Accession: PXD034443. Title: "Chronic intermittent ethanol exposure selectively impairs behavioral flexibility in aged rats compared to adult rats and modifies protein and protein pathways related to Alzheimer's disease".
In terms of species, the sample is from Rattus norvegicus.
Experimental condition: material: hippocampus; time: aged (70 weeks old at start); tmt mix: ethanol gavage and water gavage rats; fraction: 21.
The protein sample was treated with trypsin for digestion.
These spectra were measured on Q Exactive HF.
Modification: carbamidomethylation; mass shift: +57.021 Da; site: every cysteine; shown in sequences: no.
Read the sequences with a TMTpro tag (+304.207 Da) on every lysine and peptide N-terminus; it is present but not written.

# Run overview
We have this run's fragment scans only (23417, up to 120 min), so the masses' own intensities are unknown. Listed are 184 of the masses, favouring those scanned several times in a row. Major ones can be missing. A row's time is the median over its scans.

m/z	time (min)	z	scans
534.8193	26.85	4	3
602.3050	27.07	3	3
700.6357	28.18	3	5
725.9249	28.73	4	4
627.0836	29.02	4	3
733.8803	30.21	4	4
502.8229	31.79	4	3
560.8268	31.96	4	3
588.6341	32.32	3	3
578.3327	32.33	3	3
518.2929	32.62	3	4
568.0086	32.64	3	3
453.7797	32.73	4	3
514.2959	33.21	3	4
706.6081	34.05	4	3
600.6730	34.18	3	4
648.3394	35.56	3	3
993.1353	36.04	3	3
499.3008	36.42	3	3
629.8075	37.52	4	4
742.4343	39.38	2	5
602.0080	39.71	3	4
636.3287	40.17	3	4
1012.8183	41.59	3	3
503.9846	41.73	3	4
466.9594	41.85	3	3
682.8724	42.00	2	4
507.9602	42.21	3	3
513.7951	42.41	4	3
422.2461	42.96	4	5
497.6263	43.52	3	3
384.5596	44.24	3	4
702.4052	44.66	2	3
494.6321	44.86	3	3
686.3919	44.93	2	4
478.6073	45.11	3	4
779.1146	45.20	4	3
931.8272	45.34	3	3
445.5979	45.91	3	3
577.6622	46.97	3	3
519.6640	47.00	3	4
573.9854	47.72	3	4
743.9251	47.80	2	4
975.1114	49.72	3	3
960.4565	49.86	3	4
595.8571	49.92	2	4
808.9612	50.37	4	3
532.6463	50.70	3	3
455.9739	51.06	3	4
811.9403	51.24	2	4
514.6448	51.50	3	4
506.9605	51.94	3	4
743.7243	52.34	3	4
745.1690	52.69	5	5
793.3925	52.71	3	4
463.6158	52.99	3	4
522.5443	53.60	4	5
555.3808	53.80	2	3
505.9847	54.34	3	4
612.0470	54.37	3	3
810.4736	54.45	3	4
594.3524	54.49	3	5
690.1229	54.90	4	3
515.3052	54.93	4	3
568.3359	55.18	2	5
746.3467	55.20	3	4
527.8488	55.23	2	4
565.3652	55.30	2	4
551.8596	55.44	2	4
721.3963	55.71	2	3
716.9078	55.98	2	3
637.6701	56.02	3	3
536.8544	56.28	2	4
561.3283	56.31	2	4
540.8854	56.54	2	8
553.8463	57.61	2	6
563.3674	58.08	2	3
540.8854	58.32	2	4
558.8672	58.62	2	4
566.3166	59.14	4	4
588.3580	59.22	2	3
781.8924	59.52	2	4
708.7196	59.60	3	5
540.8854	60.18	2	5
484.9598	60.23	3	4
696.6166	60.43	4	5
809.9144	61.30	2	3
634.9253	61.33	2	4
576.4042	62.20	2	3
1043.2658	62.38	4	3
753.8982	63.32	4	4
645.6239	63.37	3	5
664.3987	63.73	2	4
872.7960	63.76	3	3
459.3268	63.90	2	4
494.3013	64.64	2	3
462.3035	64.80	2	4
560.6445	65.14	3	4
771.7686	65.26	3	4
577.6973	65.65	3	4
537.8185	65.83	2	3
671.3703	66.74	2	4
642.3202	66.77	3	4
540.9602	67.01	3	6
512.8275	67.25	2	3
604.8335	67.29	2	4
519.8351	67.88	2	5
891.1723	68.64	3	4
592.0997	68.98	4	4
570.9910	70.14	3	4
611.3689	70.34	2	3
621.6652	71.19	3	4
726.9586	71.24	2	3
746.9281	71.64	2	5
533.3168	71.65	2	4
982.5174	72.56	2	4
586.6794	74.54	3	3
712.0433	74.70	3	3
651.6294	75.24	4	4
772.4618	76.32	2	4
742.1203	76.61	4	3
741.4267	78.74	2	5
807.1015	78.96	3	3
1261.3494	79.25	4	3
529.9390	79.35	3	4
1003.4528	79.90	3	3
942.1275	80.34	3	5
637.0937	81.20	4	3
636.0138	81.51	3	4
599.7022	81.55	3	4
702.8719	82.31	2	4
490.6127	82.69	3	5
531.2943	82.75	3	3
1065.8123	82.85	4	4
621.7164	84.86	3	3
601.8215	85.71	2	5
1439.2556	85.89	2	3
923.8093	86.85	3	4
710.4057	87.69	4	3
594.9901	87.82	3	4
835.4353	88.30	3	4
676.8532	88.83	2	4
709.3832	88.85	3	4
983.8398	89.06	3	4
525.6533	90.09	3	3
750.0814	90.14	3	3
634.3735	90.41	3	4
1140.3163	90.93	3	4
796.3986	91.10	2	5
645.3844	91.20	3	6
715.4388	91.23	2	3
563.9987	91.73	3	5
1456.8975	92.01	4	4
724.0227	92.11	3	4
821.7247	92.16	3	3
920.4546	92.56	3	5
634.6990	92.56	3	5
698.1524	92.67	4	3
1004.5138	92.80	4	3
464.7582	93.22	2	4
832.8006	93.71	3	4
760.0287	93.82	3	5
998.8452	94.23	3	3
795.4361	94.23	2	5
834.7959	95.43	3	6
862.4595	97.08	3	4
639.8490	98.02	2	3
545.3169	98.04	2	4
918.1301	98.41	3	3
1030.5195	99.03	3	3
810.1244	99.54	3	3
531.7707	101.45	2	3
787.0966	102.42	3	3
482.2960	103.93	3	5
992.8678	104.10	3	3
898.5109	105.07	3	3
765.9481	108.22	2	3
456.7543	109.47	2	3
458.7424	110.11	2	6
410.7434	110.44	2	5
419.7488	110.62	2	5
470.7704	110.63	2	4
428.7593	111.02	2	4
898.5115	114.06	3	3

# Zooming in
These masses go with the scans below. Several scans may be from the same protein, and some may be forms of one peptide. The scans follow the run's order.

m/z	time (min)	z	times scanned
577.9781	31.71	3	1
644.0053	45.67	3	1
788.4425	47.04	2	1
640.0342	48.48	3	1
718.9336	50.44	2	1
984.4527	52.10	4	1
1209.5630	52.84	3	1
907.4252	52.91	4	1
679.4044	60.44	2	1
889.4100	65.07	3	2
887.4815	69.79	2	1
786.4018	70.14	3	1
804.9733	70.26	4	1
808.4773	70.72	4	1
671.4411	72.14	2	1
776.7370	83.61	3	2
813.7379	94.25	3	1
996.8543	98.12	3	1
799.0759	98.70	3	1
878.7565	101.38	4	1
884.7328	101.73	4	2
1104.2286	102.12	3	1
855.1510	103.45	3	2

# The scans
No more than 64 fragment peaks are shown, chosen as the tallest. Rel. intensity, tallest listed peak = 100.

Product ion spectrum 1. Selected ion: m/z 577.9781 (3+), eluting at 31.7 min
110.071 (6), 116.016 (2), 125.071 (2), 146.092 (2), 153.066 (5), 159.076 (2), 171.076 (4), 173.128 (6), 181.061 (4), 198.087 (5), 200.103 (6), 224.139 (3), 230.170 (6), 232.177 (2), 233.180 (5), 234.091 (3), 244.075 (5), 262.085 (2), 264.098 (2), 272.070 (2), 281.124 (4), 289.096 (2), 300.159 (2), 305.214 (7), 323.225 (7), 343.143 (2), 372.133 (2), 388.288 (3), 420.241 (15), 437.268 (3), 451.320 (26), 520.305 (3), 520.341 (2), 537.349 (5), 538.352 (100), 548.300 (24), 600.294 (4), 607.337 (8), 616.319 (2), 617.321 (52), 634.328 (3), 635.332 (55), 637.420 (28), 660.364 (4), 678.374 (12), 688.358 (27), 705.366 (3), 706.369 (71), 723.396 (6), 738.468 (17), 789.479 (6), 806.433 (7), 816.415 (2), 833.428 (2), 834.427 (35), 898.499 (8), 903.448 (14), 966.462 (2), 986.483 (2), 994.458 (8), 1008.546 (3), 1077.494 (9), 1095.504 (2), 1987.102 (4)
Best hit: DQSAQCTVSK (prob. 99%)
Source protein: E3 ubiquitin-protein ligase HUWE1 (Huwe1, P51593)
What each peak is: 538.352 [y2]; 706.369 [b4]; 635.332 [b3]; 617.321 [b3-H2O]; 834.427 [b5]; 637.420 [y3]; 688.358 [b4-H2O]; 451.320 [y1]; 548.300 [b2]; 738.468 [y4]; 420.241 [b1]; 678.374 [a4]; 1077.494 [b7-H2O]; 898.499 [y5]; 994.458 [b6]; 607.337 [a3]; 305.214 [intact tag]; 806.433 [a5]; 200.103 [AQ internal]; 244.075 [CT-H2O internal]; 520.305 [a2]; 234.091 [CT-CO internal]; 1008.546 [y6-H2O]; 816.415 [b5-H2O]; 262.085 [CT internal]; 520.341 [y2-H2O]; 289.096 [QC internal]; 159.076 [SA internal]; 1095.504 [b7]; 966.462 [a6]

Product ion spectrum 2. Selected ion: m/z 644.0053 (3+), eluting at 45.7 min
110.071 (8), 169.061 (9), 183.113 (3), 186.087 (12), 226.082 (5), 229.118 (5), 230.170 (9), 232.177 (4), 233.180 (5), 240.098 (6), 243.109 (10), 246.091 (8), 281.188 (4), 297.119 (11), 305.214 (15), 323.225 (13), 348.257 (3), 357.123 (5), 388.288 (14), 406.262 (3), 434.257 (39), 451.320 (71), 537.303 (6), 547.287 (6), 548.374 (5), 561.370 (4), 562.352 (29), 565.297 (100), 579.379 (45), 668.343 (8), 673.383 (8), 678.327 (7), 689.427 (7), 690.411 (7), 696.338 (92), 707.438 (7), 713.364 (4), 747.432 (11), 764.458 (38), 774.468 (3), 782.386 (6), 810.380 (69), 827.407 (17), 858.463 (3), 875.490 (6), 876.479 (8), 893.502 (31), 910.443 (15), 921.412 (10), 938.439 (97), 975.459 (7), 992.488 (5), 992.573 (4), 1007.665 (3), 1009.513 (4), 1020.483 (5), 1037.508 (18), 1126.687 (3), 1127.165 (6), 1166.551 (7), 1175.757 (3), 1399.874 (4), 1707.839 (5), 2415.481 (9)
Best hit: EMMNQVEGQQK (prob. 99%)
Source protein: Oxysterol-binding protein (Osbpl10, F1LWM8)
What each peak is: 565.297 [b2]; 938.439 [b5]; 696.338 [b3]; 451.320 [y1]; 810.380 [b4]; 579.379 [y2]; 434.257 [b1]; 764.458 [y4]; 893.502 [y5]; 562.352 [y2-NH3]; 1037.508 [b6]; 910.443 [a5]; 305.214 [intact tag]; 186.087 [GQ internal]; 747.432 [y4-NH3]; 921.412 [b5-NH3]; 243.109 [NQ internal]; 876.479 [y5-NH3]; 668.343 [a3]; 246.091 [MN internal]; 707.438 [y3]; 689.427 [y3-H2O]; 690.411 [y3-NH3]; 1166.551 [b7]; 678.327 [b3-H2O]; 547.287 [b2-H2O]; 875.490 [y5-H2O]; 782.386 [a4]; 537.303 [a2]; 1020.483 [b6-NH3]; 229.118 [VE internal]; 992.573 [y6]; 561.370 [y2-H2O]; 1009.513 [a6]; 406.262 [a1]

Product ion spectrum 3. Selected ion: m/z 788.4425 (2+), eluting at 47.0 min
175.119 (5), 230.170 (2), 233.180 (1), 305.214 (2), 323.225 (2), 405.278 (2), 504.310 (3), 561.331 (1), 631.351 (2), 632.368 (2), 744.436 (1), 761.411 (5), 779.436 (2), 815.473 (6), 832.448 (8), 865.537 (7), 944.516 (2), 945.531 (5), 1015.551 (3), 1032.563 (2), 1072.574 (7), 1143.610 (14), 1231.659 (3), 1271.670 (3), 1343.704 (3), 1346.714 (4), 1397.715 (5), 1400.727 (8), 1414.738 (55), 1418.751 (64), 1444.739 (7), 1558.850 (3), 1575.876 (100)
Best hit: QAGAEALSQAVAR (prob. 99%)
Source protein: Stalled ribosome sensor GCN1 (Gcn1, F1LRI5)
What each peak is: 1575.876 [precursor]; 1143.610 [y12]; 832.448 [b6]; 1072.574 [y11]; 815.473 [y8]; 761.411 [b5]; 175.119 [y1]; 945.531 [b7]; 1231.659 [b10]; 1015.551 [y10]; 504.310 [b2]; 1032.563 [b8]; 305.214 [intact tag]; 405.278 [a1]; 944.516 [y9]; 632.368 [b4]; 779.436 [precursor-H2O^2+]; 631.351 [y6]; 561.331 [b3]; 744.436 [y7]

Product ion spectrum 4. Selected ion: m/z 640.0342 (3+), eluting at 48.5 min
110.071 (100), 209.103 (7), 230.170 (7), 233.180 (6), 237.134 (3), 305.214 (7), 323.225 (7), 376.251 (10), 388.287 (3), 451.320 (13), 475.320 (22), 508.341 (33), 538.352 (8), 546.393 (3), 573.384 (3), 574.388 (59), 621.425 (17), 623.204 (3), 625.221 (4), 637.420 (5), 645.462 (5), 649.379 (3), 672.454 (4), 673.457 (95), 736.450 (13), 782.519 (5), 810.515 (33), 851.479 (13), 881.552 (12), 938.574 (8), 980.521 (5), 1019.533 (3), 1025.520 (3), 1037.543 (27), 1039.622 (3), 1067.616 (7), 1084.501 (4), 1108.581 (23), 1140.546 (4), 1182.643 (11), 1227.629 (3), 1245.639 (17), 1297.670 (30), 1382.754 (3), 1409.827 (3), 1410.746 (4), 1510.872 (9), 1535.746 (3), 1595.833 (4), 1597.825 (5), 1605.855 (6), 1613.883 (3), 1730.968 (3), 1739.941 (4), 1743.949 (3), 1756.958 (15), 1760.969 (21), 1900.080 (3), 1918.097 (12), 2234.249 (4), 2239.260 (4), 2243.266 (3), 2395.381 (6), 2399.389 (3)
Best hit: AVVVHAGEDDLGK (prob. 99%)
Source protein: Extracellular superoxide dismutase [Cu-Zn] (Sod3, Q08420)
What each peak is: 110.071 [imm(H)]; 673.457 [b4]; 574.388 [b3]; 810.515 [b5]; 508.341 [y2]; 1297.670 [b10]; 1037.543 [y7]; 1108.581 [y8]; 475.320 [b2]; 1245.639 [y9]; 621.425 [y3]; 451.320 [y1]; 736.450 [y4]; 851.479 [y5]; 1918.097 [precursor]; 881.552 [b6]; 1182.643 [b9]; 376.251 [b1]; 938.574 [b7]; 305.214 [intact tag]; 1067.616 [b8]; 209.103 [HA internal]; 645.462 [a4]; 980.521 [y6]; 782.519 [a5]; 1410.746 [b11]; 546.393 [a3]; 1019.533 [y7-H2O]; 1039.622 [a8]; 1227.629 [y9-H2O]; 1382.754 [a11]; 237.134 [VH internal]

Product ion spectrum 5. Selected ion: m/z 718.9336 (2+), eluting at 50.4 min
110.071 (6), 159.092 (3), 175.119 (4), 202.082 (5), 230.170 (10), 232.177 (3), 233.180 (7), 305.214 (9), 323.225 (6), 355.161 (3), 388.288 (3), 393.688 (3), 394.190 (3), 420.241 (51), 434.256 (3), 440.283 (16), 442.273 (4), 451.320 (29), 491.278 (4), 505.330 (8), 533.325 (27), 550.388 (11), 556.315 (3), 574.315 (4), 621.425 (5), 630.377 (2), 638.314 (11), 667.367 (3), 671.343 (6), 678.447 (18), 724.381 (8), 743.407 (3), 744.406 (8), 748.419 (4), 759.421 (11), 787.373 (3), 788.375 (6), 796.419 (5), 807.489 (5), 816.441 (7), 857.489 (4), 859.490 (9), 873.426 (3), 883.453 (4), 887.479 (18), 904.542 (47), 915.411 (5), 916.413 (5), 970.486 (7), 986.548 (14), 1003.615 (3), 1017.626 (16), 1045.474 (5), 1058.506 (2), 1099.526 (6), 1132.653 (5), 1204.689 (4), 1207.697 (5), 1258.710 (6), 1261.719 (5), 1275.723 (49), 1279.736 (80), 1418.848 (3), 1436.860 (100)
Best hit: DLPEGAVK (prob. 99%)
Source protein: Stalled ribosome sensor GCN1 (Gcn1, F1LRI5)
What each peak is: 1436.860 [precursor]; 420.241 [b1]; 904.542 [y6]; 451.320 [y1]; 533.325 [b2]; 887.479 [b6]; 678.447 [y4]; 1017.626 [y7]; 986.548 [b7]; 759.421 [b4]; 550.388 [y2]; 305.214 [intact tag]; 505.330 [a2]; 816.441 [b5]; 807.489 [y5]; 621.425 [y3]; 355.161 [PEGA internal]; 630.377 [b3]

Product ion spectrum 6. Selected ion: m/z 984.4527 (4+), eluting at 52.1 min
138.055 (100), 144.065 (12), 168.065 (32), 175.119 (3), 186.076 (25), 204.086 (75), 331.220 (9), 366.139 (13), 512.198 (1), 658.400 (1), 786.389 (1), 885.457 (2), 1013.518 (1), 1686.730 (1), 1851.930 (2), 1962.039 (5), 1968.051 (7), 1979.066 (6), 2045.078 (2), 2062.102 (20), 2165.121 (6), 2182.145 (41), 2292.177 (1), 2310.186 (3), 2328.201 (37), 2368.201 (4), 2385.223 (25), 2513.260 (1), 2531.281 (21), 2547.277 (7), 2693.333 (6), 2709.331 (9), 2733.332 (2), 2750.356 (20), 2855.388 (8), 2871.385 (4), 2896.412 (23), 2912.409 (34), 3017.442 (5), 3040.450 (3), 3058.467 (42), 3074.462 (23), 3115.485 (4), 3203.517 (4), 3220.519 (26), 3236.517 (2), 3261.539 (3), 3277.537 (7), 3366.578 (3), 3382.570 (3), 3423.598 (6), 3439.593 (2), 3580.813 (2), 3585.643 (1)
Best hit: VQNMSQSIEVLDRR, glycosylated (about 1956 Da of glycan, composition uncertain) (prob. 90%)
Source protein: Noelin (Olfm1, Q62609)
What each peak is: 138.055 [ox HexNAc fragment]; 204.086 [ox HexNAc]; 2182.145 [Y1]; 2328.201 [Y1+Fuc]; 168.065 [ox HexNAc-2H2O]; 186.076 [ox HexNAc-H2O]; 2385.223 [Y2]; 2531.281 [Y2+Fuc]; 366.139 [ox HexHexNAc]; 144.065 [ox HexNAc fragment]; 2709.331 [Y4]; 331.220 [y2]; 2547.277 [Y3]; 1979.066 [Y0]; 2871.385 [Y5]; 175.119 [y1]; 658.400 [y5]; 512.198 [ox HexHexNAcFuc]

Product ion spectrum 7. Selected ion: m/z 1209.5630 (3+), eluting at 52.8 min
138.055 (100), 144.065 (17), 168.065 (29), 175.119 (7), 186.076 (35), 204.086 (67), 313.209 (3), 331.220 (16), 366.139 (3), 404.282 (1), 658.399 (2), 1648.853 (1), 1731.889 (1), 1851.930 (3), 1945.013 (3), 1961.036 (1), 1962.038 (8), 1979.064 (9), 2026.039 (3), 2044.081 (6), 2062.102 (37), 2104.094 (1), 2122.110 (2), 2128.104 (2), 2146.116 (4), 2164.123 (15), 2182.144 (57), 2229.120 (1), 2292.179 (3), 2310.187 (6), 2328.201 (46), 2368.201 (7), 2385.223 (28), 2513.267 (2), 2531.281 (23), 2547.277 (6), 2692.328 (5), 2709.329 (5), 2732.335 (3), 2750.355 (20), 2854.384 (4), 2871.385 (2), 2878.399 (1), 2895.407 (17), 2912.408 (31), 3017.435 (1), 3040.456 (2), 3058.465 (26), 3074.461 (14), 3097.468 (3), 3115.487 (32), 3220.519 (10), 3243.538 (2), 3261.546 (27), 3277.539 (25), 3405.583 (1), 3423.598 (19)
Best hit: VQN[+1647.6132]MSQSIEVLDRR (prob. 90%)
Source protein: Noelin (Olfm1, Q62609)
What each peak is: 138.055 [ox HexNAc fragment]; 204.086 [ox HexNAc]; 2182.144 [Y1]; 2328.201 [Y1+Fuc]; 186.076 [ox HexNAc-H2O]; 168.065 [ox HexNAc-2H2O]; 2385.223 [Y2]; 2531.281 [Y2+Fuc]; 144.065 [ox HexNAc fragment]; 331.220 [y2]; 1979.064 [Y0]; 175.119 [y1]; 2547.277 [Y3]; 2709.329 [Y4]; 366.139 [ox HexHexNAc]; 313.209 [y2-H2O]; 2871.385 [Y5]; 658.399 [y5]; 404.282 [b1]; 1648.853 [b12]

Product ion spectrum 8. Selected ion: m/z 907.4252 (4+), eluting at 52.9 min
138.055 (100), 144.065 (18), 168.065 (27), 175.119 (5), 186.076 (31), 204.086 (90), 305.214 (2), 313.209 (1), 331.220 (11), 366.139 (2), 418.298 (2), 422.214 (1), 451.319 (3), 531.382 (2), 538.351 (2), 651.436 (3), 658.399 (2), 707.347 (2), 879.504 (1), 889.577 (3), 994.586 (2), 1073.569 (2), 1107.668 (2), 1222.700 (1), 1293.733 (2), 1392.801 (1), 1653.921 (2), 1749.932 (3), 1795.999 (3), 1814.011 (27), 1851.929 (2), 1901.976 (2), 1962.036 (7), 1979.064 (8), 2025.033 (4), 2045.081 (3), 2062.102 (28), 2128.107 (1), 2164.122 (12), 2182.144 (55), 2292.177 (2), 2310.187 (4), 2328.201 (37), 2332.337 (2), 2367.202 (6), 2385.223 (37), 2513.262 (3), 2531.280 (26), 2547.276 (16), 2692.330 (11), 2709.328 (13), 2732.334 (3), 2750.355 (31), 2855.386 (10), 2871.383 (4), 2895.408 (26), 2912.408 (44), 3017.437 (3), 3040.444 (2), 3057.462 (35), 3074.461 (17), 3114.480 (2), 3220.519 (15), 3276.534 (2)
Best hit: VQN[+1647.6132]MSQSIEVLDRR (prob. 90%)
Source protein: Noelin (Olfm1, Q62609)
What each peak is: 138.055 [ox HexNAc fragment]; 204.086 [ox HexNAc]; 2182.144 [Y1]; 2385.223 [Y2]; 2328.201 [Y1+Fuc]; 186.076 [ox HexNAc-H2O]; 168.065 [ox HexNAc-2H2O]; 2531.280 [Y2+Fuc]; 144.065 [ox HexNAc fragment]; 2547.276 [Y3]; 2709.328 [Y4]; 331.220 [y2]; 1979.064 [Y0]; 175.119 [y1]; 2871.383 [Y5]; 366.139 [ox HexHexNAc]; 658.399 [y5]; 305.214 [intact tag]; 313.209 [y2-H2O]

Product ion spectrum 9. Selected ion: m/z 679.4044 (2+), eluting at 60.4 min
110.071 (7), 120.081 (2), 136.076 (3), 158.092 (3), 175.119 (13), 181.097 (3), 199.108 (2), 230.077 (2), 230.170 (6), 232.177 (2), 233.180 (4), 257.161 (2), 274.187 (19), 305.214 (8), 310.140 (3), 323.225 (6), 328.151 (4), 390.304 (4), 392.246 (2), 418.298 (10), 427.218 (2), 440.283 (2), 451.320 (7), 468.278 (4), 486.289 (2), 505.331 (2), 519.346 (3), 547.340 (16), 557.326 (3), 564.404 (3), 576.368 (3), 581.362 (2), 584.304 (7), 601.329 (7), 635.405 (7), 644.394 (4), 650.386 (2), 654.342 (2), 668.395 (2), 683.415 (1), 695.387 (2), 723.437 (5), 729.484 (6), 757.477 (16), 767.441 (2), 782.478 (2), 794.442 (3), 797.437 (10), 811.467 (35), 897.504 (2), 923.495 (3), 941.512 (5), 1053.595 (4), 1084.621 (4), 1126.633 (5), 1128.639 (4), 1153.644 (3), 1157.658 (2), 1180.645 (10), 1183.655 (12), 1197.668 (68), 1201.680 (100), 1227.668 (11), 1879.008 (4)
Best hit: LEPIPTEVR (prob. 99%)
Source protein: P-type phospholipid transporter (Abca1, A0A8I5ZLK5)
What each peak is: 811.467 [y7]; 274.187 [y2]; 757.477 [b4]; 547.340 [b2]; 175.119 [y1]; 418.298 [b1]; 305.214 [intact tag]; 584.304 [y5-NH3]; 601.329 [y5]; 729.484 [a4]; 1084.621 [b7]; 328.151 [PTE internal]; 644.394 [b3]; 390.304 [a1]; 310.140 [PTE-H2O internal]; 519.346 [a2]; 158.092 [y1-NH3]; 794.442 [y7-NH3]; 427.218 [PTEV internal]; 257.161 [y2-NH3]

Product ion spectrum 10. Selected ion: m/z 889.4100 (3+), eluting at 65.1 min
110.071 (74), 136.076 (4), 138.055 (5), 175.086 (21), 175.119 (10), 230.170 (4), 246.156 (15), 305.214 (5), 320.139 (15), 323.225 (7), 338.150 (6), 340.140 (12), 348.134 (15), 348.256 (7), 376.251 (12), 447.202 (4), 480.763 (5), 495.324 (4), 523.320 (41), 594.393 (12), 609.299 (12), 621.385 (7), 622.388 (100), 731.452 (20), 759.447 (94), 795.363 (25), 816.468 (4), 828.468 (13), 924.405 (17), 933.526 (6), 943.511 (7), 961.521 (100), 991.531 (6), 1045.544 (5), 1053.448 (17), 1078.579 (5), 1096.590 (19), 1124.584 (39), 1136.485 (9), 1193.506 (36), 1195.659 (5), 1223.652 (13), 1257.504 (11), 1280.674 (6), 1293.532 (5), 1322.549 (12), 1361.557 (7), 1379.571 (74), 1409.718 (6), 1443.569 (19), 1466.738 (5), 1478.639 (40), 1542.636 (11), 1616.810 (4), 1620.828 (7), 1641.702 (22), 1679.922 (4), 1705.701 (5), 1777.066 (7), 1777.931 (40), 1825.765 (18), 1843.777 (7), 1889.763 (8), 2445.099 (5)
Best hit: unassigned

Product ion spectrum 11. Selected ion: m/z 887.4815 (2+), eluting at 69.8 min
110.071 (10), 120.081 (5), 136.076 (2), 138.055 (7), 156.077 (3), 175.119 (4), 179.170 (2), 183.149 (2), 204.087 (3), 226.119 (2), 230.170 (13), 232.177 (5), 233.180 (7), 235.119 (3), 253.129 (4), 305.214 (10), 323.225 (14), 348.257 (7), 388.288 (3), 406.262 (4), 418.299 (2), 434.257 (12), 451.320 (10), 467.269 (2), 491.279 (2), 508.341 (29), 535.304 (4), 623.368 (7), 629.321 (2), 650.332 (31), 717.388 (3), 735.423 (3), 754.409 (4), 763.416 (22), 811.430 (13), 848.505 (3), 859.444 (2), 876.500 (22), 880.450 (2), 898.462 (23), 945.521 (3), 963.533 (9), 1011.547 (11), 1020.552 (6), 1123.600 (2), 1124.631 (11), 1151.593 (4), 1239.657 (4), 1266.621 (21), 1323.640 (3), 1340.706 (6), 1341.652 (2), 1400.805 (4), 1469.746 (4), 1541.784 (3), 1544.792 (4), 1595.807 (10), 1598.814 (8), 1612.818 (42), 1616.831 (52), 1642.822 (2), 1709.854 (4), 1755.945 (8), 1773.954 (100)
Best hit: ETDLLSGMDGK (prob. 99%)
Source protein: P-type phospholipid transporter (Abca1, A0A8I5ZLK5)
What each peak is: 1773.954 [precursor]; 650.332 [b3]; 508.341 [y2]; 898.462 [y6]; 763.416 [b4]; 876.500 [b5]; 1266.621 [b9]; 811.430 [y5]; 434.257 [b1]; 1124.631 [y8]; 1011.547 [y7]; 305.214 [intact tag]; 451.320 [y1]; 963.533 [b6]; 623.368 [y3]; 1020.552 [b7]; 1340.706 [y10]; 406.262 [a1]; 1151.593 [b8]; 754.409 [y4]; 535.304 [b2]; 1239.657 [y9]; 848.505 [a5]; 945.521 [b6-H2O]; 735.423 [a4]; 1323.640 [b10]; 1123.600 [a8]; 880.450 [y6-H2O]

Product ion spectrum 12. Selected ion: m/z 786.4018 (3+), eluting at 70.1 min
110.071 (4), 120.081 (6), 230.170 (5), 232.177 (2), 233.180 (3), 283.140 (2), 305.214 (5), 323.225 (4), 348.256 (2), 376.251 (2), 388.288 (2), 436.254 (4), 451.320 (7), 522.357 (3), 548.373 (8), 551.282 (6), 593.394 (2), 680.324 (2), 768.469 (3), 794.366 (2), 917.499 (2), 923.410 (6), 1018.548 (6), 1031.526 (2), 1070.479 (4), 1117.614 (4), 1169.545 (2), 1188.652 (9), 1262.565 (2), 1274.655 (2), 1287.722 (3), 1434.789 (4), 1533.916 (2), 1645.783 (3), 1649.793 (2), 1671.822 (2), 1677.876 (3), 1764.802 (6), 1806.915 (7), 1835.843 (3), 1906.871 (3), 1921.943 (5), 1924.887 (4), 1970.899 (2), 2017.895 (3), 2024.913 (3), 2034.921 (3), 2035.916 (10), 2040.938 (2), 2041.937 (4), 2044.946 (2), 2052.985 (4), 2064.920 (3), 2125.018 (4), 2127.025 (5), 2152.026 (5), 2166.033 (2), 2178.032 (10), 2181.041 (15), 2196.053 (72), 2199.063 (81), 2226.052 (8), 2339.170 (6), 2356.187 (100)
Best hit: none found

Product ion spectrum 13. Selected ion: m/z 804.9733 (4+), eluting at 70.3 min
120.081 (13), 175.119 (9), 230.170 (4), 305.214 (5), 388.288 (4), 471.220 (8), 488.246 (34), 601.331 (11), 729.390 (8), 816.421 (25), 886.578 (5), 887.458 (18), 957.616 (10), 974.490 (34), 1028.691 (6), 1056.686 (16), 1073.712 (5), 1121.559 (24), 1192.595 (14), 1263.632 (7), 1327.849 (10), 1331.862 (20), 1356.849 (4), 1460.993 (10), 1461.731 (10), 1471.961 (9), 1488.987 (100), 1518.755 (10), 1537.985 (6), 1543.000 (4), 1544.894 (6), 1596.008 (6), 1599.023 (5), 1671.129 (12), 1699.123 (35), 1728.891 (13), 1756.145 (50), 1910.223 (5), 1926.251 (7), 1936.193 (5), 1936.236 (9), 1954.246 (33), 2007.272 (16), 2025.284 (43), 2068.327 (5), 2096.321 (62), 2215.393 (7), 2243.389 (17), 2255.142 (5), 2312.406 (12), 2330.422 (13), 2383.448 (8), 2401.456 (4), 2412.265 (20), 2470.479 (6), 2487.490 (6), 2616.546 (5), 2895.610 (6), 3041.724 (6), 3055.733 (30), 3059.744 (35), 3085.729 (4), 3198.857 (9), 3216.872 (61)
Best hit: GR[+14.0157]GALLAVKPLGPTAAFSASQIPSER (prob. 80%)
Source protein: Phosphatidylinositol 4-phosphate 5-kinase type-1 gamma (Pip5k1c, Q5I6B8), if the peptide is right
What each peak is: 1488.987 [b9]; 2096.321 [b16]; 3216.872 [precursor]; 1756.145 [b12]; 2025.284 [b15]; 1699.123 [b11]; 974.490 [y9]; 488.246 [y4]; 1954.246 [b14]; 816.421 [y7]; 1121.559 [y10]; 887.458 [y8]; 2243.389 [b17]; 2007.272 [b15-H2O]; 1056.686 [b8]; 1192.595 [y11]; 2330.422 [b18]; 1728.891 [y17]; 120.081 [imm(F)]; 1671.129 [a11]; 2312.406 [b18-H2O]; 601.331 [y5]; 957.616 [b7]; 1460.993 [a9]; 1518.755 [y15]; 1461.731 [y14]; 1471.961 [b9-NH3]; 1936.236 [b14-H2O]; 175.119 [y1]; 471.220 [y4-NH3]; 729.390 [y6]; 2383.448 [b19-H2O]; 1926.251 [a14]; 1263.632 [y12]; 2215.393 [a17]; 1028.691 [a8]; 2470.479 [b20-H2O]; 2068.327 [a16]; 305.214 [intact tag]; 2616.546 [b21]; 886.578 [b6]; 2401.456 [b19]

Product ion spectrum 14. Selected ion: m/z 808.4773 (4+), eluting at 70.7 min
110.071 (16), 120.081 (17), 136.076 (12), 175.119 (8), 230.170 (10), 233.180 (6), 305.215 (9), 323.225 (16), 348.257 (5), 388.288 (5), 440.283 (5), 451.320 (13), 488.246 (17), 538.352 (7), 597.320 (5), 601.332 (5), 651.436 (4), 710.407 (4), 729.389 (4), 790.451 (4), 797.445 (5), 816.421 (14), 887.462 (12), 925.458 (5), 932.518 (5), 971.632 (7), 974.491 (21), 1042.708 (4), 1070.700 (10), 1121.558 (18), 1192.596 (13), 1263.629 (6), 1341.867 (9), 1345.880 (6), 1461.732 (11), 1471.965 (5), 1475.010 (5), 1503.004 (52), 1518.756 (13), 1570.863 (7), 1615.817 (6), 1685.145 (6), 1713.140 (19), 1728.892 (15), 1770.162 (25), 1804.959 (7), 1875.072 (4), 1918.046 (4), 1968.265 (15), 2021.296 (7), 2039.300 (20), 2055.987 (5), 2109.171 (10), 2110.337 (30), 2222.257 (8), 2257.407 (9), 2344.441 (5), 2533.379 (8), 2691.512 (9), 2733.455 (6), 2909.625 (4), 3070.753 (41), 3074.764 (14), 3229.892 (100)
Best hit: GR[+28.0313]GALLAVKPLGPTAAFSASQIPSER (prob. 80%)
Source protein: Phosphatidylinositol 4-phosphate 5-kinase type-1 gamma (Pip5k1c, Q5I6B8), if the peptide is right
What each peak is: 1503.004 [b9]; 2110.337 [b16]; 1770.162 [b12]; 974.491 [y9]; 2039.300 [b15]; 1713.140 [b11]; 1121.558 [y10]; 488.246 [y4]; 120.081 [imm(F)]; 1968.265 [b14]; 1728.892 [y17]; 816.421 [y7]; 1192.596 [y11]; 1518.756 [y15]; 887.462 [y8]; 1461.732 [y14]; 1070.700 [b8]; 305.215 [intact tag]; 2257.407 [b17]; 175.119 [y1]; 2021.296 [b15-H2O]; 971.632 [b7]; 1263.629 [y12]; 1685.145 [a11]; 601.332 [y5]; 1475.010 [a9]; 2344.441 [b18]; 729.389 [y6]; 1042.708 [a8]

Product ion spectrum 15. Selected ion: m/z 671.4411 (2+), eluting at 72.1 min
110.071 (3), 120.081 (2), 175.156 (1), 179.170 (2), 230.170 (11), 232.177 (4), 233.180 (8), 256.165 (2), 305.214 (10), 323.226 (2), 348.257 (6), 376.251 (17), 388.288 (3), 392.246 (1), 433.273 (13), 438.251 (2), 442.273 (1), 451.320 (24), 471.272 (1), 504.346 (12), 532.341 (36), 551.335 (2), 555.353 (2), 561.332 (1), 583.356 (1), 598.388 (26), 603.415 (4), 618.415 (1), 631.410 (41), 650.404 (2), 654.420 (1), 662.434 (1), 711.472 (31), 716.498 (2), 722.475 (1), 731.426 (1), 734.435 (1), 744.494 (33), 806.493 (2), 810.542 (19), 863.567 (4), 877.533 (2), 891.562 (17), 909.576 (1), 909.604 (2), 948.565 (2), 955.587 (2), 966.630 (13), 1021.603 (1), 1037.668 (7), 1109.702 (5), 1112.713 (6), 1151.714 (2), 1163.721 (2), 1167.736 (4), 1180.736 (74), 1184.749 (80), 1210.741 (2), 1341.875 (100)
Best hit: AGVVLFK (prob. 99%)
Source protein: Damage-control phosphatase ARMT1 (Armt1, Q6AYT5)
What each peak is: 1341.875 [precursor]; 631.410 [b4]; 532.341 [b3]; 744.494 [b5]; 711.472 [y3]; 598.388 [y2]; 451.320 [y1]; 810.542 [y4]; 376.251 [b1]; 891.562 [b6]; 433.273 [b2]; 966.630 [y6]; 504.346 [a3]; 305.214 [intact tag]; 348.257 [a1]; 603.415 [a4]; 863.567 [a6]; 716.498 [a5]; 120.081 [imm(F)]; 256.165 [GVV internal]; 909.604 [y5]; 662.434 [precursor-H2O^2+]

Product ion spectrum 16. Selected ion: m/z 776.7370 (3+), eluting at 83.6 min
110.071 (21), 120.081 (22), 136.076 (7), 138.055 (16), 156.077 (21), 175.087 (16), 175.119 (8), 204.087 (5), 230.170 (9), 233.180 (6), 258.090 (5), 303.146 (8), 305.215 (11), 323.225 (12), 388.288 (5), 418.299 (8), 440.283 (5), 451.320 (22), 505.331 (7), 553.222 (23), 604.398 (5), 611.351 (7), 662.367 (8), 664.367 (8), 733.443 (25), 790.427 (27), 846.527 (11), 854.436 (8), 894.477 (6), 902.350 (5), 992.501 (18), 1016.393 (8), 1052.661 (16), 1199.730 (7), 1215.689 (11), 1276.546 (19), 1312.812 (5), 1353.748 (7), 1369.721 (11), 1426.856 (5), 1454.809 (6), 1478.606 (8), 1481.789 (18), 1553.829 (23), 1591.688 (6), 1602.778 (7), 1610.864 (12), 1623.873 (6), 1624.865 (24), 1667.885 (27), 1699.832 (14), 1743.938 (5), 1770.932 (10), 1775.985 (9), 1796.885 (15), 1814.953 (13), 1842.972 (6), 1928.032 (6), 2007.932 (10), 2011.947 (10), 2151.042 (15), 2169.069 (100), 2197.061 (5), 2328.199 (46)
Best hit: KISDFLNSFDMSCR (prob. 99%)
Source protein: Protein BRICK1 (Brk1, A6IBT1)
What each peak is: 2328.199 [precursor]; 553.222 [y4]; 120.081 [imm(F)]; 1276.546 [y10]; 1052.661 [b4]; 305.215 [intact tag]; 1775.985 [b10]; 1016.393 [y8]; 1478.606 [y12]; 175.119 [y1]; 1199.730 [b5]; 1591.688 [y13]; 902.350 [y7]; 1426.856 [b7]; 1312.812 [b6]

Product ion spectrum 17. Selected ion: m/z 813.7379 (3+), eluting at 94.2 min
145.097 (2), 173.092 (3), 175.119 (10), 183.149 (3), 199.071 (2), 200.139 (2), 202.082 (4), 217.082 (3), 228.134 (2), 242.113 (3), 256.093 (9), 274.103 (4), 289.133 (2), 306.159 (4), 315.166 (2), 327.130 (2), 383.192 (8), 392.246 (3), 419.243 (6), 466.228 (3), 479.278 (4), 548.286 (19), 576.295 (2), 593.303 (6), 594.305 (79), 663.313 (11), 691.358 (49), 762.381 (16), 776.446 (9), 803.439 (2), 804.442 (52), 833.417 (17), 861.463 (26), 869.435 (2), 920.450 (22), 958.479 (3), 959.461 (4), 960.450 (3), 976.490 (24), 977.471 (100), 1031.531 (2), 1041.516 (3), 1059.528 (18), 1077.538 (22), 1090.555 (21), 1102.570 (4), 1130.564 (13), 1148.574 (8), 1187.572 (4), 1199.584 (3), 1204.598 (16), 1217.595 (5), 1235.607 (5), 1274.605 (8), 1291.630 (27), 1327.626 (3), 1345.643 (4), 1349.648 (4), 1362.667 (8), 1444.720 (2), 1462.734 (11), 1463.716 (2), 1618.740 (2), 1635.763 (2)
Best hit: SSDPLGDTASNLGSAVDELMR (prob. 99%)
Source protein: E3 ubiquitin-protein ligase HUWE1 (Huwe1, P51593)
What each peak is: 977.471 [y9]; 594.305 [b3]; 804.442 [b5]; 691.358 [b4]; 1291.630 [y12]; 861.463 [b6]; 976.490 [b7]; 1077.538 [b8]; 920.450 [y8]; 1090.555 [y10]; 548.286 [y4]; 1059.528 [b8-H2O]; 833.417 [y7]; 1204.598 [y11]; 762.381 [y6]; 1130.564 [b9-H2O]; 1462.734 [b12]; 663.313 [y5]; 175.119 [y1]; 256.093 [GDT-H2O internal]; 776.446 [a5]; 1362.667 [y13]; 1148.574 [b9]; 1274.605 [y12-NH3]; 383.192 [DPLG internal]; 419.243 [y3]; 1217.595 [b10-H2O]; 1235.607 [b10]; 202.082 [SN internal]; 306.159 [y2]; 959.461 [y9-H2O]; 274.103 [GDT internal]; 1187.572 [y11-NH3]; 479.278 [b2]; 1345.643 [y13-NH3]; 1349.648 [b11]; 392.246 [b1]; 217.082 [DT internal]; 958.479 [b7-H2O]; 960.450 [y9-NH3]; 173.092 [TA internal]; 1635.763 [y16]; 1444.720 [b12-H2O]; 199.071 [DT-H2O internal]; 200.139 [NL-CO internal]; 1463.716 [y14]; 315.166 [SNL internal]; 1618.740 [y16-NH3]; 228.134 [NL internal]; 289.133 [y2-NH3]; 145.097 [TA-CO internal]; 576.295 [b3-H2O]

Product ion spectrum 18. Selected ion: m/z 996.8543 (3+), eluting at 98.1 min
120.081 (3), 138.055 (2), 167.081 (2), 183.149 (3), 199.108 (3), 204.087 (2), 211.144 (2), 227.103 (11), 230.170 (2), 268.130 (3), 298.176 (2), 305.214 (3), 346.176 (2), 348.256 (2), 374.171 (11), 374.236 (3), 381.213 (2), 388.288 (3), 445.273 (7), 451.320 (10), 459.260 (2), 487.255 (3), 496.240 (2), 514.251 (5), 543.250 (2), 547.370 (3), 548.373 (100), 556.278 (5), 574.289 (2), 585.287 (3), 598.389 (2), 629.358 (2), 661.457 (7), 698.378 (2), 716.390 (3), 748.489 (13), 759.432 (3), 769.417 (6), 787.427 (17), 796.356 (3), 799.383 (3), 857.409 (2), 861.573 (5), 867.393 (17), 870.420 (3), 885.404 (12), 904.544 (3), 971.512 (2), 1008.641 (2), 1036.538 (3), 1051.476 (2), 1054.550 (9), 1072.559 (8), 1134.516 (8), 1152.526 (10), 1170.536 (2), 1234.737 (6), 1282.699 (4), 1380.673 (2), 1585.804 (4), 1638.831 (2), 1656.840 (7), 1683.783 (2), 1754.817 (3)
Best hit: S[+79.9663]APSSAPSTPLSTDAPEFLSIPK (prob. 95%)
Source protein: Phosphatidylinositol transfer protein, cytoplasmic 1 (Pitpnc1, A0A8I6A182)
What each peak is: 548.373 [y2]; 787.427 [b6-H3PO4]; 867.393 [b6-H2O]; 748.489 [y4]; 885.404 [b6]; 374.171 [PEF internal]; 227.103 [PE internal]; 1152.526 [b9-H2O]; 451.320 [y1]; 1072.559 [b9-H3PO4]; 661.457 [y3]; 445.273 [b2-H3PO4]; 1656.840 [b15-H3PO4]; 1234.737 [y8]; 514.251 [PLSTD internal]; 861.573 [y5]; 1585.804 [b14-H3PO4]; 1282.699 [b11-H3PO4]; 120.081 [imm(F)]; 305.214 [intact tag]; 716.390 [b5-H3PO4]; 1754.817 [b15]; 796.356 [b5-H2O]; 487.255 [PEFL internal]; 199.108 [TP internal]; 183.149 [PL-CO internal]; 585.287 [PLSTDA internal]; 1380.673 [b11]; 574.289 [PEFLS internal]; 211.144 [PL internal]; 971.512 [b8-H3PO4]; 543.250 [b2]; 1008.641 [y6]; 298.176 [PLS internal]; 1051.476 [b8-H2O]; 629.358 [b4-H3PO4]; 1170.536 [b9]; 857.409 [a6]; 1683.783 [b14]

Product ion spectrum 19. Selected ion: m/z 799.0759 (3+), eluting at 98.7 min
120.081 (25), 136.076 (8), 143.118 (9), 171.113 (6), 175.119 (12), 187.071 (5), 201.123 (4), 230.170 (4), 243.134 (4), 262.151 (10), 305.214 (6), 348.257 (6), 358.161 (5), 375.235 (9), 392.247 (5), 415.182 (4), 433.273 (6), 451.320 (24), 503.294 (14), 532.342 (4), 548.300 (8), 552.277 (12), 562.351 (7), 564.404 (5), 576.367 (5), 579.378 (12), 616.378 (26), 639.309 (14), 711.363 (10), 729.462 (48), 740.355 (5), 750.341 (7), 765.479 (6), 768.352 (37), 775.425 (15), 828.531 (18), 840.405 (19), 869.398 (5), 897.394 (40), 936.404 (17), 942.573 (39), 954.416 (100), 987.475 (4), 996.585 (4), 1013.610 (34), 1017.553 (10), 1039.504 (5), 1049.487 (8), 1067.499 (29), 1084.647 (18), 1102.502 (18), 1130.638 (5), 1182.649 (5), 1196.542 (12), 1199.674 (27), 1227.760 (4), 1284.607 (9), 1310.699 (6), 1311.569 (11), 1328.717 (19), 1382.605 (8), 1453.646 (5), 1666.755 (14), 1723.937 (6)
Best hit: SCSEEGLEDAANVLLQLSR (prob. 99%)
Source protein: E3 ubiquitin-protein ligase HUWE1 (Huwe1, P51593)
What each peak is: 954.416 [b6]; 729.462 [y6]; 897.394 [b5]; 942.573 [y8]; 768.352 [b4]; 1013.610 [y9]; 1067.499 [b7]; 1199.674 [y11]; 616.378 [y5]; 1328.717 [y12]; 1084.647 [y10]; 828.531 [y7]; 936.404 [b6-H2O]; 503.294 [y4]; 1666.755 [b13]; 639.309 [b3]; 1196.542 [b8]; 552.277 [b2]; 175.119 [y1]; 1311.569 [b9]; 262.151 [y2]; 375.235 [y3]; 143.118 [GL-CO internal]; 1049.487 [b7-H2O]; 1382.605 [b10]; 750.341 [b4-H2O]; 305.214 [intact tag]; 1310.699 [y12-H2O]; 171.113 [GL internal]; 1039.504 [a7]; 392.247 [b1]; 187.071 [EG internal]; 1453.646 [b11]; 358.161 [LED internal]; 740.355 [a4]; 869.398 [a5]; 1182.649 [y11-NH3]; 243.134 [LE internal]; 996.585 [y9-NH3]; 415.182 [GLED internal]; 201.123 [LS internal]

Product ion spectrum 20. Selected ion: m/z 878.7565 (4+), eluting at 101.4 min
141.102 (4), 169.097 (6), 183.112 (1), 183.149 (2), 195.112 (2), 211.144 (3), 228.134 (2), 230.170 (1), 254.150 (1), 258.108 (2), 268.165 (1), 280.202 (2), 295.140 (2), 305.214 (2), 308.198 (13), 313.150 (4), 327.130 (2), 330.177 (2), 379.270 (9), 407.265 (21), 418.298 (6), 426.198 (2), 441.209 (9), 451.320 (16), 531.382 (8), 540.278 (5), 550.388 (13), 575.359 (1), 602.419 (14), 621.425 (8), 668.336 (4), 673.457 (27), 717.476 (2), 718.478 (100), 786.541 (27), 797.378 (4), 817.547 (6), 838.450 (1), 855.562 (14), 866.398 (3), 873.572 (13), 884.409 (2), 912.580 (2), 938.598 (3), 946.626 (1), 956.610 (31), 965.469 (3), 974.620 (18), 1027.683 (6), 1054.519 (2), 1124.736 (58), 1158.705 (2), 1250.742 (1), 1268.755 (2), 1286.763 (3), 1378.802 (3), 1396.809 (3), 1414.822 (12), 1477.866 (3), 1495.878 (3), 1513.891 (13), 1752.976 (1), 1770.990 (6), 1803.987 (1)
Best hit: LIAALSTPSQQVQESVASCLPPLVPAVK (prob. 99%)
Source protein: Stalled ribosome sensor GCN1 (Gcn1, F1LRI5)
What each peak is: 718.478 [y4]; 1124.736 [y8]; 956.610 [b7-H2O]; 786.541 [b5]; 673.457 [b4]; 407.265 [PPLV internal]; 974.620 [b7]; 451.320 [y1]; 602.419 [b3]; 855.562 [b6-H2O]; 873.572 [b6]; 308.198 [LPP internal]; 1513.891 [b12]; 550.388 [y2]; 1414.822 [b11]; 441.209 [PSQQ internal]; 531.382 [b2]; 621.425 [y3]; 1027.683 [y7]; 817.547 [y5]; 1770.990 [b14]; 169.097 [PA internal]; 418.298 [b1]; 540.278 [PSQQV internal]; 141.102 [PA-CO internal]; 668.336 [PSQQVQ internal]; 313.150 [PSQ internal]; 211.144 [LP internal]; 1495.878 [b12-H2O]; 1396.809 [b11-H2O]; 1286.763 [b10]; 258.108 [QE internal]; 295.140 [PSQ-H2O internal]; 183.149 [LP-CO internal]; 1158.705 [b9]; 1268.755 [b10-H2O]; 195.112 [PP internal]; 228.134 [QV internal]; 305.214 [intact tag]; 268.165 [VPA internal]; 946.626 [a7]; 575.359 [PPLVPA internal]; 1752.976 [b14-H2O]

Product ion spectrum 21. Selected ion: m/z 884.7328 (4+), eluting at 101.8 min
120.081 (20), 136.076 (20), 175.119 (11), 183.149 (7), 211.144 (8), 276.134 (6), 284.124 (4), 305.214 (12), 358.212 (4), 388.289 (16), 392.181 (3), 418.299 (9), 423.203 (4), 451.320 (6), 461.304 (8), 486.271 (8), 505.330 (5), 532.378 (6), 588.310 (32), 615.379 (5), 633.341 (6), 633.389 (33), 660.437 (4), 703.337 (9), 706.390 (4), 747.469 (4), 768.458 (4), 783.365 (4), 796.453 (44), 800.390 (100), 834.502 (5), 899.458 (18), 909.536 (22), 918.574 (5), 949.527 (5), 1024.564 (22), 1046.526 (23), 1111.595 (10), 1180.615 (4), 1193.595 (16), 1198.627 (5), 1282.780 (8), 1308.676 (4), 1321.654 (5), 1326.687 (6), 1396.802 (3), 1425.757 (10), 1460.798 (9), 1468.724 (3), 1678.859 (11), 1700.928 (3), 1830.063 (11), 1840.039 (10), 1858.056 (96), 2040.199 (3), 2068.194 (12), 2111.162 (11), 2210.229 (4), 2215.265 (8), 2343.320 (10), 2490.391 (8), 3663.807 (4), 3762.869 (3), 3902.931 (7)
Best hit: LSQYLDSSQVKPLFQFFVPDALNDR (prob. 99%)
Source protein: Stalled ribosome sensor GCN1 (Gcn1, F1LRI5)
What each peak is: 800.390 [y7]; 1858.056 [b11]; 796.453 [b4]; 633.389 [b3]; 588.310 [y5]; 1046.526 [y9]; 1024.564 [b6]; 909.536 [b5]; 136.076 [imm(Y)]; 120.081 [imm(F)]; 899.458 [y8]; 1193.595 [y10]; 2068.194 [b13]; 305.214 [intact tag]; 175.119 [y1]; 1678.859 [y14]; 2111.162 [y15]; 1830.063 [a11]; 1425.757 [b10]; 1840.039 [b11-H2O]; 1111.595 [b7]; 2343.320 [b15]; 418.299 [b1]; 703.337 [y6]; 2215.265 [b14]; 486.271 [PLFQ internal]; 211.144 [PL internal]; 2490.391 [b16]; 183.149 [PL-CO internal]; 532.378 [VK internal]; 633.341 [PLFQF internal]; 276.134 [FQ internal]; 1326.687 [b9]; 1321.654 [y11]; 615.379 [b3-H2O]; 505.330 [b2]; 1198.627 [b8]; 783.365 [y7-NH3]; 284.124 [PDA internal]; 747.469 [SQVK internal]; 768.458 [a4]; 358.212 [PLF internal]; 2210.229 [y16]; 660.437 [QVK internal]; 423.203 [FQF internal]; 1180.615 [b8-H2O]; 1308.676 [b9-H2O]; 2040.199 [a13]; 1468.724 [y12]; 392.181 [y7-NH3^2+]

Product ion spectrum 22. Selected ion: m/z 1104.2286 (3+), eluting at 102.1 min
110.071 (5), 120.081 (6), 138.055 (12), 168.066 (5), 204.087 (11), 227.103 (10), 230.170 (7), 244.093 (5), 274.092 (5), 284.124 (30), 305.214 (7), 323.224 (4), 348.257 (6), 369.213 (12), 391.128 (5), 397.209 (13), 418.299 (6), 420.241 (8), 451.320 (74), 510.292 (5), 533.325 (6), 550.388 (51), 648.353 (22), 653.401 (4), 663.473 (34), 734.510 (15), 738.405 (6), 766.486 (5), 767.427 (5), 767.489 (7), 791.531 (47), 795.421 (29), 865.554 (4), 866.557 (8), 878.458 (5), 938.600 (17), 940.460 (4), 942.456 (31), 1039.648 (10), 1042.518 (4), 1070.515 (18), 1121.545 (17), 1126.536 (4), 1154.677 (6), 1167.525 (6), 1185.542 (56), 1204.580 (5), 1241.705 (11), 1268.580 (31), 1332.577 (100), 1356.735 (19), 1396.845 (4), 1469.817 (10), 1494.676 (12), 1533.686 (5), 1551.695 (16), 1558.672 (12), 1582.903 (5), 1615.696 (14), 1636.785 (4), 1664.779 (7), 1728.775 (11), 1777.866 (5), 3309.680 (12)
Best hit: DLDFM[+15.9949]QDM[+15.9949]PEGLLLDSDTFGALVK (prob. 99%)
Source protein: Phosphatidylinositol 4-phosphate 5-kinase type-1 gamma (Pip5k1c, Q5I6B8)
What each peak is: 1332.577 [b8]; 451.320 [y1]; 1185.542 [b7]; 550.388 [y2]; 791.531 [y5]; 663.473 [y3]; 942.456 [b5]; 1268.580 [b8-CH4SO]; 284.124 [PEG internal]; 795.421 [b4]; 648.353 [b3]; 1356.735 [y10]; 1070.515 [b6]; 1121.545 [b7-CH4SO]; 938.600 [y6]; 1551.695 [b11-CH4SO]; 734.510 [y4]; 1615.696 [b11]; 397.209 [PEGL internal]; 1494.676 [b10-CH4SO]; 1558.672 [b10]; 1728.775 [b12]; 1241.705 [y9]; 1039.648 [y7]; 227.103 [PE internal]; 1469.817 [y11]; 420.241 [b1]; 305.214 [intact tag]; 1664.779 [b12-CH4SO]; 120.081 [imm(F)]; 1154.677 [y8]; 533.325 [b2]; 1167.525 [b7-H2O]; 1777.866 [b13-CH4SO]; 878.458 [b5-CH4SO]; 1582.903 [y12]; 510.292 [PEGLL internal]; 391.128 [M[+15.9949]QD internal]; 767.427 [a4]; 244.093 [QD internal]; 1042.518 [a6]

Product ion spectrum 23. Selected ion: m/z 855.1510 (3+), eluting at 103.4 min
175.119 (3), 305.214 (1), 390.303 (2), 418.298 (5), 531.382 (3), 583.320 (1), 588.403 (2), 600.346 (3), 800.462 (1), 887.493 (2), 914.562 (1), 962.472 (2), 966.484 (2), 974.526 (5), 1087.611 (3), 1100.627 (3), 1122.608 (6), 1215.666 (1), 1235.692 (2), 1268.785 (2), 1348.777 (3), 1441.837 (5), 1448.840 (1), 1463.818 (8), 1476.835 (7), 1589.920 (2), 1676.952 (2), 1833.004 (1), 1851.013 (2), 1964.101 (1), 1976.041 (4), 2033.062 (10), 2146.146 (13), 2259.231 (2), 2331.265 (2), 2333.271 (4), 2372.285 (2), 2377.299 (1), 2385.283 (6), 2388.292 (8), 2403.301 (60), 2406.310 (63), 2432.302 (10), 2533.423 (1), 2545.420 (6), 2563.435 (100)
Best hit: LLGPSAAADILQLSSSLPLQSR, carrying a sodium ion in place of a proton (+21.982 Da) at an undetermined site (prob. 90%)
Source protein: E3 ubiquitin-protein ligase HUWE1 (Huwe1, P51593)
What each peak is: 2563.435 [precursor]; 2146.146 [y21]; 2033.062 [y20]; 1476.835 [b12]; 1122.608 [b9]; 1441.837 [y13]; 974.526 [y9]; 418.298 [b1]; 1976.041 [y19]; 1087.611 [y10]; 600.346 [y5]; 1348.777 [b11]; 531.382 [b2]; 175.119 [y1]; 2372.285 [b21-NH3]; 887.493 [y8]; 1235.692 [b10]; 1589.920 [b13]; 1851.013 [b16]; 1676.952 [b14]; 390.303 [a1]; 588.403 [b3]; 1964.101 [b17]; 1448.840 [a12]; 800.462 [y7]; 1833.004 [b16-H2O]; 305.214 [intact tag]; 1215.666 [y11]; 914.562 [b7]; 583.320 [y5-NH3]

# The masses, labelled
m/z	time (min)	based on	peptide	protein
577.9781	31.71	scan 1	DQSAQCTVSK	Huwe1
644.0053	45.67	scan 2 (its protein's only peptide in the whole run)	EMMNQVEGQQK	Osbpl10 (rests on one peptide)
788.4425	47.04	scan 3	QAGAEALSQAVAR	Gcn1
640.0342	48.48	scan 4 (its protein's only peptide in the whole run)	AVVVHAGEDDLGK	Sod3 (rests on one peptide)
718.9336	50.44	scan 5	DLPEGAVK	Gcn1
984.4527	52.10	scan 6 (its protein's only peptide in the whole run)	VQNMSQSIEVLDRR with an N-glycan of about 1956 Da, composition not settled	Olfm1 (rests on one peptide)
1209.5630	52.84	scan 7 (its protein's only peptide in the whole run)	VQN[+1647.6132]MSQSIEVLDRR	Olfm1 (rests on one peptide)
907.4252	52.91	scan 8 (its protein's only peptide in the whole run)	VQN[+1647.6132]MSQSIEVLDRR	Olfm1 (rests on one peptide)
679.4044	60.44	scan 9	LEPIPTEVR	Abca1
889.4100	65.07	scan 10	unknown	-
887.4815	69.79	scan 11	ETDLLSGMDGK	Abca1
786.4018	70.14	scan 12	unknown	-
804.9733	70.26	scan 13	GR[+14.0157]GALLAVKPLGPTAAFSASQIPSER (uncertain)	Pip5k1c, if the peptide is right
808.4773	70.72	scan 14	GR[+28.0313]GALLAVKPLGPTAAFSASQIPSER (uncertain)	Pip5k1c, if the peptide is right
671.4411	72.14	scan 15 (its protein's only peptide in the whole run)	AGVVLFK	Armt1 (rests on one peptide)
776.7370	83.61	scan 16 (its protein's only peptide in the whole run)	KISDFLNSFDMSCR	Brk1 (rests on one peptide)
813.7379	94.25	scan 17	SSDPLGDTASNLGSAVDELMR	Huwe1
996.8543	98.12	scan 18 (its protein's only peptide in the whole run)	S[+79.9663]APSSAPSTPLSTDAPEFLSIPK	Pitpnc1 (rests on one peptide)
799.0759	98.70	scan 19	SCSEEGLEDAANVLLQLSR	Huwe1
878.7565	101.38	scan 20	LIAALSTPSQQVQESVASCLPPLVPAVK	Gcn1
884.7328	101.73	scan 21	LSQYLDSSQVKPLFQFFVPDALNDR	Gcn1
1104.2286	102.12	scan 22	DLDFM[+15.9949]QDM[+15.9949]PEGLLLDSDTFGALVK	Pip5k1c
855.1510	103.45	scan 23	LLGPSAAADILQLSSSLPLQSR, carrying a sodium ion in place of a proton (+21.982 Da) at an undetermined site	Huwe1

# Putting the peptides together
- Scans 1, 17, 19 and 23: 4 peptides of E3 ubiquitin-protein ligase HUWE1 (Huwe1, P51593). These scans cover residues 724-744, 2657-2678, 2793-2802 and 3670-3688 of its 4454 residues.
- Scans 3, 5, 20 and 21: 4 peptides of Stalled ribosome sensor GCN1 (Gcn1, F1LRI5). These scans cover residues 41-48, 1177-1189, 1244-1268 and 1344-1371 of its 2671 residues.
- Scans 9 and 11: 2 peptides of P-type phospholipid transporter (Abca1, A0A8I5ZLK5). These scans cover residues 510-518 and 1306-1316 of its 2263 residues.